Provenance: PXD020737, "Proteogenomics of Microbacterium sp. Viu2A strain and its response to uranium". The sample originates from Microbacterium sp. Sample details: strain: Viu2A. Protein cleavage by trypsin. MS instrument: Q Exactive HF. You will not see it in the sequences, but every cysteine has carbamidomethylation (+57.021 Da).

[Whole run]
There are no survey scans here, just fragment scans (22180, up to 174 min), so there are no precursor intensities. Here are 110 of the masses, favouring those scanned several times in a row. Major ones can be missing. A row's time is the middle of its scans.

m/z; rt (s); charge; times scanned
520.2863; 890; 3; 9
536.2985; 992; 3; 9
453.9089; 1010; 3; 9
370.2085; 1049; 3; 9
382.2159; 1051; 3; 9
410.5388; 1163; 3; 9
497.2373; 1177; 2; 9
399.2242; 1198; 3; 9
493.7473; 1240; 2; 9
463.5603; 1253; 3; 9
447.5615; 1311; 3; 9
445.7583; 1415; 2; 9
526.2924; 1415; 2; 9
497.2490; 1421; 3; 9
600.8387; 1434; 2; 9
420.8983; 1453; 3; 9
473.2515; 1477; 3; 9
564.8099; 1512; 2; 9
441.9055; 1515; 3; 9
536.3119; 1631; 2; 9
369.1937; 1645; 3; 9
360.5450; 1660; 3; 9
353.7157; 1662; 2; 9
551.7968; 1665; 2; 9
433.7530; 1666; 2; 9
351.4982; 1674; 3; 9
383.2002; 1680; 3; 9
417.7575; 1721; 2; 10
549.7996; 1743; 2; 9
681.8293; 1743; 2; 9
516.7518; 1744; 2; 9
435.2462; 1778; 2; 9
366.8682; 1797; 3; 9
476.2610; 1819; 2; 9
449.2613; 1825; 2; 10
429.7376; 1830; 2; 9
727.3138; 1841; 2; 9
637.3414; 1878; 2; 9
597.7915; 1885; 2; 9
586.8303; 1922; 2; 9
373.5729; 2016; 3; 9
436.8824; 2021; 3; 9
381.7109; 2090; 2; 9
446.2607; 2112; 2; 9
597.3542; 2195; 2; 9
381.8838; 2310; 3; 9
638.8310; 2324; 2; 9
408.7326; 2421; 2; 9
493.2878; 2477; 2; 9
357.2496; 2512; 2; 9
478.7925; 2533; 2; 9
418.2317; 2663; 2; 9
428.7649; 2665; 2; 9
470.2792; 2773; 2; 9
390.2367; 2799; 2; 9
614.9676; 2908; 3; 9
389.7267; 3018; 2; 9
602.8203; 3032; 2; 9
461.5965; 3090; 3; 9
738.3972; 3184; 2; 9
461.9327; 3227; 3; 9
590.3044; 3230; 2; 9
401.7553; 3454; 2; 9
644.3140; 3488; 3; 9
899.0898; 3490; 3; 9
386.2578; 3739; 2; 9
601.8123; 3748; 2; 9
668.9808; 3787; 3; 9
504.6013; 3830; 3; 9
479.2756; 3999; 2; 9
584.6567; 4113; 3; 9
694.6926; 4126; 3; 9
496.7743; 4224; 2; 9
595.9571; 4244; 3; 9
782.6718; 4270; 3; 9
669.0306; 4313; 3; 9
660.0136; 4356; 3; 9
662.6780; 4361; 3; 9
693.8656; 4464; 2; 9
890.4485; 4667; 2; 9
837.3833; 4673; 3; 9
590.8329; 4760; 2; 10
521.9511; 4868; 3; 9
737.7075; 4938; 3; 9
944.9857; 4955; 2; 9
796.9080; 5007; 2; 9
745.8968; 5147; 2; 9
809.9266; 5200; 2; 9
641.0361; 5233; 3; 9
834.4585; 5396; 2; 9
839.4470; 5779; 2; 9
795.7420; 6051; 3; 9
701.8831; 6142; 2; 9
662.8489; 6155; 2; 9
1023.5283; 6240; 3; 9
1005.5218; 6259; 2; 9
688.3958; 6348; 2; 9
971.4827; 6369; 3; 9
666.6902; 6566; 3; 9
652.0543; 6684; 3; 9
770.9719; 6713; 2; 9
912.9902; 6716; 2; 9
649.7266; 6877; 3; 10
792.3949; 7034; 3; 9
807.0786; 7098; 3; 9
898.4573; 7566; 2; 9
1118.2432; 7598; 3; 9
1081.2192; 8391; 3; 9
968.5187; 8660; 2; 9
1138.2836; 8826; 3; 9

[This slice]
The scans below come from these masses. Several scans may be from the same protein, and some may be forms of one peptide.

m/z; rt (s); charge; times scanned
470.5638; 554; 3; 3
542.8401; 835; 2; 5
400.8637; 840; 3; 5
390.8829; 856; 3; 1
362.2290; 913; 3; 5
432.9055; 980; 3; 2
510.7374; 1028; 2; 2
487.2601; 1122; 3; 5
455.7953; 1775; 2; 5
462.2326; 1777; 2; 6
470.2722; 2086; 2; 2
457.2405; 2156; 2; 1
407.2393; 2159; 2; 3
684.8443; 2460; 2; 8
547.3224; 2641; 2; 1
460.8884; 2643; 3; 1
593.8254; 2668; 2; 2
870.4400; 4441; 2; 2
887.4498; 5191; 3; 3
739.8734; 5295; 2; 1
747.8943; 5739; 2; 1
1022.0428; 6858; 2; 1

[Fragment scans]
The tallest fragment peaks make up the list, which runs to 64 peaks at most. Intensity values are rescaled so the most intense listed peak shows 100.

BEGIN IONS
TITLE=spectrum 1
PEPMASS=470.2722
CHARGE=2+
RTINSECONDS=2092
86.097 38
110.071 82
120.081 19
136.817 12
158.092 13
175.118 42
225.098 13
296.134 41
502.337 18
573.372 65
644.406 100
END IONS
Top candidate: GHTVVSIAR [strong]
Protein: NAD-dependent epimerase (MTE01_10490, A0A4Y3QIR0, Microbacterium testaceum)
Peak labels:
- 175.12: y1
- 644.41: y6
- 296.13: b3
- 158.09: y1-NH3
- 86.10: immonium L/I
- 110.07: immonium H

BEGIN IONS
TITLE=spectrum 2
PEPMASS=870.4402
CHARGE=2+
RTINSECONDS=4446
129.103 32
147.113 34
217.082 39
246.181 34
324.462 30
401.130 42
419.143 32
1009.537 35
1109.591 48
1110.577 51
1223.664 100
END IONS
Top candidate: DSSEVLTYIKENDVK [strong]
Protein: Type I glutamate--ammonia ligase (glnA, A0ACD4BAB0, Microbacterium maritypicum)
Peak labels:
- 147.11: y1
- 246.18: y2
- 1109.59: y9
- 419.14: b4
- 129.10: y1-H2O
- 401.13: b4-H2O

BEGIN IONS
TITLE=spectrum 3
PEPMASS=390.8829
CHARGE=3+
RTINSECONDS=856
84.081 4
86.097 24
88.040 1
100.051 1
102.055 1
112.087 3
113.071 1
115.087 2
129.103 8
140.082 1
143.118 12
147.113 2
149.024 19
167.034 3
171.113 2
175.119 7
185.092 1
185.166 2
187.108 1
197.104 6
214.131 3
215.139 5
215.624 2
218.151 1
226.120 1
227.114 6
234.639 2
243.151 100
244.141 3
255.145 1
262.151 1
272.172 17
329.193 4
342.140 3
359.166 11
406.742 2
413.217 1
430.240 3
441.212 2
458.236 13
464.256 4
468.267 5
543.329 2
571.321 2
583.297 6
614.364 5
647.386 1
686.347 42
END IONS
Top candidate: SRDVIDGRPR [very strong]
Protein: Small ribosomal subunit protein uS14 (rpsN, A0A147F112, Microbacterium testaceum)
Peak labels:
- 175.12: y1
- 272.17: y2
- 243.15: y4++
- 406.74: y7++
- 464.26: y8++
- 244.14: b2
- 359.17: b3
- 458.24: b4
- 571.32: b5
- 686.35: b6
- 255.15: y2-NH3
- 468.27: y4-NH3
- 234.64: y4-NH3++
- 583.30: y5-NH3
- 227.11: b2-NH3
- 342.14: b3-NH3
- 441.21: b4-NH3
- 430.24: a4
- 543.33: a5
- 214.13: int(GR)
- 86.10: immonium L/I
- 88.04: immonium D
- 112.09: immonium R-NH3

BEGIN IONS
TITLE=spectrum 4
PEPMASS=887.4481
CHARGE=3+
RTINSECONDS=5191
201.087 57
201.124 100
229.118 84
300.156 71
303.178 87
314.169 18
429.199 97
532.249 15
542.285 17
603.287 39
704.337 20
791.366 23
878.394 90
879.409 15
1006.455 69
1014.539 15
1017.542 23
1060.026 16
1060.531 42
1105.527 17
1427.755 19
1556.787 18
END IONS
Top candidate: DLAEIYGVRPEIAQVQSSTANDGAR [very strong]
Protein: Probable cell division protein WhiA (whiA, A0A4Y4B8D2, Microbacterium maritypicum)
Peak labels:
- 303.18: y3
- 532.25: y5
- 603.29: y6
- 704.34: y7
- 791.37: y8
- 878.39: y9
- 1006.46: y10
- 1105.53: y11
- 1060.03: y20++
- 229.12: b2
- 300.16: b3
- 429.20: b4
- 542.29: b5
- 1017.54: b9
- 1427.76: b13
- 201.12: a2
- 201.09: int(AE)
- 314.17: int(LAE)

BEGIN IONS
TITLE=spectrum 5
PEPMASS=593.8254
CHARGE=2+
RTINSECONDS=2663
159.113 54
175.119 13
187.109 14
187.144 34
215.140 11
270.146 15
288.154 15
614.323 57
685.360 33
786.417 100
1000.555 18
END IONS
Top candidate: SVTITAPVQDR [very strong]
Protein: Hemagglutinin (PWF71_10790, A0AAJ5SJY6, Microbacterium maritypicum)
Peak labels:
- 175.12: y1
- 614.32: y5
- 685.36: y6
- 786.42: y7
- 1000.56: y9
- 187.11: b2
- 288.15: b3
- 270.15: b3-H2O
- 159.11: a2
- 187.14: int(TI-CO)
- 215.14: int(TI)

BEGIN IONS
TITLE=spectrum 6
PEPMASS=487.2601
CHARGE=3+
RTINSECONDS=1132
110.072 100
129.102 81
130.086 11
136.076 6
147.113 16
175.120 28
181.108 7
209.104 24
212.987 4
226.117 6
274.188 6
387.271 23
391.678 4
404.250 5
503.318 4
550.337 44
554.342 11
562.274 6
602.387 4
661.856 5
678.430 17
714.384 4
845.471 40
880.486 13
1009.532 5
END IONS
Top candidate: HANKESDKYIVR [very strong]
Protein: 50S ribosomal protein L2 (rplB, A0ACD4B3S3, Microbacterium maritypicum)
Peak labels:
- 175.12: y1
- 274.19: y2
- 387.27: y3
- 550.34: y4
- 678.43: y5
- 880.49: y7
- 1009.53: y8
- 661.86: y11++
- 209.10: b2
- 391.68: b7++
- 562.27: b5-H2O
- 181.11: a2
- 110.07: immonium H
- 136.08: immonium Y

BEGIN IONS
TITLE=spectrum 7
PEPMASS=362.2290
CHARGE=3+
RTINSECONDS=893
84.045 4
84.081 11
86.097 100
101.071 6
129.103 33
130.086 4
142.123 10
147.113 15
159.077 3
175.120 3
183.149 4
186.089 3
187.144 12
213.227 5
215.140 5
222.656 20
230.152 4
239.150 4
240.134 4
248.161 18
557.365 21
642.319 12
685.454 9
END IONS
Top candidate: ITGQKPIVTK [very strong]
Protein: 50S ribosomal protein L5 (rplE, A0ACD4B3S2, Microbacterium maritypicum)
Peak labels:
- 147.11: y1
- 248.16: y2
- 557.37: y5
- 685.45: y6
- 215.14: b2
- 129.10: y1-H2O
- 130.09: y1-NH3
- 230.15: y2-H2O
- 187.14: a2
- 159.08: int(TG)
- 186.09: int(GQ)
- 84.05: immonium Q-NH3
- 84.08: immonium K-NH3
- 86.10: immonium L/I
- 101.07: immonium Q

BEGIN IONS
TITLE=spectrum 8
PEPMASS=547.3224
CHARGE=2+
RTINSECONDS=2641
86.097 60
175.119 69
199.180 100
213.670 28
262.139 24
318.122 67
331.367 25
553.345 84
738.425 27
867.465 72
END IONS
Top candidate: LIEGQPLPAR [strong]
Protein: Uncharacterized protein (NMQ05_06765, A0ACD4BA51, Microbacterium maritypicum)
Peak labels:
- 175.12: y1
- 553.35: y5
- 738.43: y7
- 867.47: y8
- 199.18: a2
- 86.10: immonium L/I

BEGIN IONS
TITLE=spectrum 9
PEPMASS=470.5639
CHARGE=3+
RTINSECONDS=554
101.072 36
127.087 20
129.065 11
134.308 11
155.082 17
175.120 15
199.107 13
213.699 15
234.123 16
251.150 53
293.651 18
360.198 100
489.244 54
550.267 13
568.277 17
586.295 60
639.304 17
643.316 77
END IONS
Top candidate: IHSTEAQGPEGGAR [very strong]
Protein: Fe-S cluster assembly protein HesB (NMQ05_11975, A0ACD4B2H7, Microbacterium maritypicum)
Peak labels:
- 175.12: y1
- 360.20: y4
- 489.24: y5
- 586.30: y6
- 293.65: y6++
- 643.32: y7
- 251.15: b2
- 568.28: b5
- 639.30: b6
- 550.27: b5-H2O
- 127.09: int(GP-CO)
- 129.07: int(GA)
- 155.08: int(GP)
- 101.07: immonium Q

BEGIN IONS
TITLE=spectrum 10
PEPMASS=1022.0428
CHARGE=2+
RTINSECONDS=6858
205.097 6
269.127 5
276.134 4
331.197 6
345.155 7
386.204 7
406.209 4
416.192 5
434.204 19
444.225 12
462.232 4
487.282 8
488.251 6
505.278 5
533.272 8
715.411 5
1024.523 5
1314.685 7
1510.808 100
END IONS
Top candidate: FGASAVPVSQLEAALDGVSPK [strong]
Protein: Triosephosphate isomerase (tpiA, A0AAD3X5J3, Microbacterium maritypicum)
Peak labels:
- 331.20: y3
- 487.28: y5
- 1314.69: y13
- 1510.81: y15
- 205.10: b2
- 276.13: b3
- 434.20: b5
- 533.27: b6
- 345.16: b4-H2O
- 416.19: b5-H2O
- 406.21: a5
- 505.28: a6

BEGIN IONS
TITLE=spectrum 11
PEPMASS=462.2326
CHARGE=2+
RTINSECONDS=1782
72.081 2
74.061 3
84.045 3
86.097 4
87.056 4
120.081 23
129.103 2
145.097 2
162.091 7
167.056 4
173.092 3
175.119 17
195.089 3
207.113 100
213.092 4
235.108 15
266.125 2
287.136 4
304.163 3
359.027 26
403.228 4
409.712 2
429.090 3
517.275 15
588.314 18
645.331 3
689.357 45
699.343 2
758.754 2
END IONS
Top candidate: SFTANVER [very strong]
Protein: Hemagglutinin (PWF71_10790, A0AAJ5SJY6, Microbacterium maritypicum)
Peak labels:
- 175.12: y1
- 304.16: y2
- 403.23: y3
- 517.28: y4
- 588.31: y5
- 689.36: y6
- 235.11: b2
- 287.14: y2-NH3
- 409.71: y7-H2O++
- 207.11: a2
- 145.10: int(TA-CO)
- 173.09: int(TA)
- 72.08: immonium V
- 74.06: immonium T
- 84.05: immonium E-H2O
- 87.06: immonium N
- 120.08: immonium F

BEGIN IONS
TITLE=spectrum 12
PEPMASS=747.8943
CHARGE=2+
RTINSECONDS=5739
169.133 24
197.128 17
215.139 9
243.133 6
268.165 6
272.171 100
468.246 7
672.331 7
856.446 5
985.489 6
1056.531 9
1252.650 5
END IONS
Top candidate: IEPVAEALGDLDPR [strong]
Protein: EfeM/EfeO family lipoprotein (NMQ05_10435, A0ACD4B1M9, Microbacterium maritypicum)
Peak labels:
- 272.17: y2
- 672.33: y6
- 856.45: y8
- 985.49: y9
- 1056.53: y10
- 1252.65: y12
- 243.13: b2
- 215.14: a2
- 169.13: int(PV-CO)
- 197.13: int(PV)
- 268.17: int(PVA)
- 468.25: int(PVAEA)

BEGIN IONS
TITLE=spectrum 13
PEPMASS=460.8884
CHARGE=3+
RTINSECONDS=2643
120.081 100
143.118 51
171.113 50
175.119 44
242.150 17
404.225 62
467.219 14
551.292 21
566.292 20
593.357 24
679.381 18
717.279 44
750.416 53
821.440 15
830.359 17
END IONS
Top candidate: TDRNDDLFSAAR [strong]
Protein: Glutamate-1-semialdehyde 2,1-aminomutase (hemL, A0AAD3X307, Microbacterium maritypicum)
Peak labels:
- 175.12: y1
- 404.23: y4
- 551.29: y5
- 717.28: b6
- 830.36: b7
- 120.08: immonium F

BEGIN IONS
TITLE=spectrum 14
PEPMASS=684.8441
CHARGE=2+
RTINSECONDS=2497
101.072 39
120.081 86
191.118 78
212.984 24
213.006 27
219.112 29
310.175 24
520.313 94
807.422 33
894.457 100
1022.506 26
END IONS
Top candidate: FAQQSASEPIYK [very strong]
Protein: 50S ribosomal protein L22 (rplV, A0ACD4B4S6, Microbacterium maritypicum)
Peak labels:
- 310.18: y2
- 520.31: y4
- 807.42: y7
- 894.46: y8
- 1022.51: y9
- 219.11: b2
- 191.12: a2
- 101.07: immonium Q
- 120.08: immonium F

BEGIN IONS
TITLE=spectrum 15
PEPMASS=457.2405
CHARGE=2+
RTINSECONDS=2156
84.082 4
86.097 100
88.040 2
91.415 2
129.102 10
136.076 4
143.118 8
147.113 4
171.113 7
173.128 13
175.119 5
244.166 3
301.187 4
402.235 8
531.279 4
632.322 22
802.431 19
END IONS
Top candidate: (-17.03)-QTGLLDQR [strong]
Protein: Probable cell division protein WhiA (whiA, A0A4Y4B8D2, Microbacterium maritypicum)
Peak labels:
- 175.12: y1
- 531.28: y4
- 802.43: y7
- 143.12: int(GL-CO)
- 171.11: int(GL)
- 86.10: immonium L/I
- 88.04: immonium D

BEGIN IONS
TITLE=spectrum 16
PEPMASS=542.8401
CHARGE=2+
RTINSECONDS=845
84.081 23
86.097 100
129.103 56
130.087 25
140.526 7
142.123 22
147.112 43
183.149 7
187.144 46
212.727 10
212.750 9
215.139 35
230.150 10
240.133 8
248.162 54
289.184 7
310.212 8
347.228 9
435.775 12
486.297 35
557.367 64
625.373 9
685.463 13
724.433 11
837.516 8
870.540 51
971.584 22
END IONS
The same neutral mass as scan 7, at another charge. Recurring here: that scan's b2, y1, y2, y5 and y6.
Top candidate: ITGQKPIVTK [very strong]
Protein: 50S ribosomal protein L5 (rplE, A0ACD4B3S2, Microbacterium maritypicum)
Peak labels:
- 147.11: y1
- 248.16: y2
- 347.23: y3
- 557.37: y5
- 685.46: y6
- 870.54: y8
- 435.78: y8++
- 971.58: y9
- 486.30: y9++
- 215.14: b2
- 625.37: b6
- 837.52: b8
- 129.10: y1-H2O
- 130.09: y1-NH3
- 230.15: y2-H2O
- 187.14: a2
- 310.21: int(PIV)
- 84.08: immonium K-NH3
- 86.10: immonium L/I

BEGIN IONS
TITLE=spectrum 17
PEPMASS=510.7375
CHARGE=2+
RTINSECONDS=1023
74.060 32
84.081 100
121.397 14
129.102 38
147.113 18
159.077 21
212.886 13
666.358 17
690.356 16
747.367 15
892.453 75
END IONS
Top candidate: TGDGPM(+15.99)EAVK [strong]
Protein: DUF3117 domain-containing protein (NMQ05_11755, A0ACD4B2Q2, Microbacterium maritypicum)
Peak labels:
- 147.11: y1
- 690.36: y6
- 747.37: y7
- 159.08: b2
- 129.10: y1-H2O
- 74.06: a1
- 84.08: immonium K-NH3

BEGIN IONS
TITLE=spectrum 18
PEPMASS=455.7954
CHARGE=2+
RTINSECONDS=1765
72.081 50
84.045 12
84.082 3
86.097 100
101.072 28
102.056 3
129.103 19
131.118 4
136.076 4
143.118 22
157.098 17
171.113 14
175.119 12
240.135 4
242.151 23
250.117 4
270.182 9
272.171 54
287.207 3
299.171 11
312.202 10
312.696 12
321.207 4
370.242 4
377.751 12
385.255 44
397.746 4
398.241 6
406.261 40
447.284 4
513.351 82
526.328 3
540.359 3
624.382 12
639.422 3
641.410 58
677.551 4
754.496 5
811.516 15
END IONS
Top candidate: VGLQKLPR [very strong]
Protein: Small ribosomal subunit protein uS14 (rpsN, A0A147F112, Microbacterium testaceum)
Peak labels:
- 175.12: y1
- 272.17: y2
- 385.26: y3
- 513.35: y4
- 641.41: y5
- 321.21: y5++
- 754.50: y6
- 377.75: y6++
- 811.52: y7
- 406.26: y7++
- 157.10: b2
- 270.18: b3
- 398.24: b4
- 639.42: b6
- 624.38: y5-NH3
- 312.70: y5-NH3++
- 397.75: y7-NH3++
- 129.10: a2
- 370.24: a4
- 447.28: precursor-NH3++
- 143.12: int(GL-CO)
- 171.11: int(GL)
- 242.15: int(LQ)
- 299.17: int(GLQ)
- 72.08: immonium V
- 84.05: immonium Q-NH3
- 84.08: immonium K-NH3
- 86.10: immonium L/I
- 101.07: immonium Q

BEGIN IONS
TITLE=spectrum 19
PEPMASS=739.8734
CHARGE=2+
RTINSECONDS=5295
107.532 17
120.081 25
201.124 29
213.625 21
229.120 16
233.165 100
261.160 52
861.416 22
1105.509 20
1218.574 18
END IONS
Top candidate: LFLDESAAAALDDK [weak]
Protein: Fe-S cluster assembly protein HesB (NMQ05_11975, A0ACD4B2H7, Microbacterium maritypicum), if the peptide is right
Peak labels:
- 861.42: y9
- 1105.51: y11
- 1218.57: y12
- 261.16: b2
- 233.17: a2
- 201.12: int(LD-CO)
- 229.12: int(LD)
- 120.08: immonium F

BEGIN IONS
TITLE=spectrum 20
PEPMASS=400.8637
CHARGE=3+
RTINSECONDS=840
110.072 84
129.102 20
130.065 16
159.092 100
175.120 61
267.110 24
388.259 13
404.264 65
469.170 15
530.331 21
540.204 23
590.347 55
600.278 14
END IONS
Top candidate: HESDAAWTKR [very strong]
Protein: L-glutamate gamma-semialdehyde dehydrogenase (F6W70_01005, A0AAD3ZZ11, Microbacterium maritypicum)
Peak labels:
- 175.12: y1
- 404.26: y3
- 590.35: y4
- 267.11: b2
- 469.17: b4
- 540.20: b5
- 110.07: immonium H
- 159.09: immonium W

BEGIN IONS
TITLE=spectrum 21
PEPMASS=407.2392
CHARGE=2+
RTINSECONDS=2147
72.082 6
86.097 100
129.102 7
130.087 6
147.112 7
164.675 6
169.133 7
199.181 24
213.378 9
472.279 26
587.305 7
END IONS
Top candidate: ILDPVEK [very strong]
Protein: Glucose-6-phosphate dehydrogenase (zwf, A0ACD4BAP3, Microbacterium maritypicum)
Peak labels:
- 147.11: y1
- 472.28: y4
- 587.31: y5
- 129.10: y1-H2O
- 130.09: y1-NH3
- 199.18: a2
- 72.08: immonium V
- 86.10: immonium L/I

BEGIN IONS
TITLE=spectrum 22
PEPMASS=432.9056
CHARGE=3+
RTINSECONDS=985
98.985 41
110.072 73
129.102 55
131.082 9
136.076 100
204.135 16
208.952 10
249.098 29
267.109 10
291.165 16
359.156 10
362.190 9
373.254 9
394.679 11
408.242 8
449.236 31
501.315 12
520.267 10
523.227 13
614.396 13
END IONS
Top candidate: KGDTSGHIQVVR [strong]
Protein: Phosphoribosyl-AMP cyclohydrolase (hisI, A0A4Y4B5G8, Microbacterium maritypicum)
Peak labels:
- 373.25: y3
- 501.32: y4
- 614.40: y5
- 110.07: immonium H

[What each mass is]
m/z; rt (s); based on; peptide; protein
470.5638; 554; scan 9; IHSTEAQGPEGGAR; Fe-S cluster assembly protein HesB (A0ACD4B2H7)
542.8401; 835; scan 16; ITGQKPIVTK; rplE
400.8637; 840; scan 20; HESDAAWTKR; L-glutamate gamma-semialdehyde dehydrogenase (A0AAD3ZZ11)
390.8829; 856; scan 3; SRDVIDGRPR; rpsN
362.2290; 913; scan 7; ITGQKPIVTK; rplE
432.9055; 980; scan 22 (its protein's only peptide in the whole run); KGDTSGHIQVVR; hisI (rests on one peptide)
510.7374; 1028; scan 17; TGDGPM(+15.99)EAVK; DUF3117 domain-containing protein (A0ACD4B2Q2)
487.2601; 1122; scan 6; HANKESDKYIVR; rplB
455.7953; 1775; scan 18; VGLQKLPR; rpsN
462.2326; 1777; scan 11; SFTANVER; Hemagglutinin (A0AAJ5SJY6)
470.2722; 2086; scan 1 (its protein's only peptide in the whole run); GHTVVSIAR; NAD-dependent epimerase (A0A4Y3QIR0) (rests on one peptide)
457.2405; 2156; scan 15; (-17.03)-QTGLLDQR; whiA
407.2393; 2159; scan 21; ILDPVEK; zwf
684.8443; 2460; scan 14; FAQQSASEPIYK; rplV
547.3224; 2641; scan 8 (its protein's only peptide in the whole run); LIEGQPLPAR; Uncharacterized protein (A0ACD4BA51) (rests on one peptide)
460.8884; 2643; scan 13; TDRNDDLFSAAR; hemL
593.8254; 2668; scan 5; SVTITAPVQDR; Hemagglutinin (A0AAJ5SJY6)
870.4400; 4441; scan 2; DSSEVLTYIKENDVK; glnA
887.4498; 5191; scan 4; DLAEIYGVRPEIAQVQSSTANDGAR; whiA
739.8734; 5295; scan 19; LFLDESAAAALDDK (uncertain); Fe-S cluster assembly protein HesB (A0ACD4B2H7), if the peptide is right
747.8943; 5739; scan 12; IEPVAEALGDLDPR; EfeM/EfeO family lipoprotein (A0ACD4B1M9)
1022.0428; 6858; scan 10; FGASAVPVSQLEAALDGVSPK; tpiA

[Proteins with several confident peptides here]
- Scans 3 and 18: 2 peptides of Small ribosomal subunit protein uS14 (rpsN, A0A147F112, Microbacterium testaceum). These scans cover residues 46-53 and 62-71 of its 101 residues.
- Scans 4 and 15: 2 peptides of Probable cell division protein WhiA (whiA, A0A4Y4B8D2, Microbacterium maritypicum). These scans cover residues 61-85 and 100-107 of its 325 residues.
- Scans 5 and 11: 2 peptides of Hemagglutinin (PWF71_10790, A0AAJ5SJY6, Microbacterium maritypicum). These scans cover residues 437-444 and 824-834 of its 938 residues.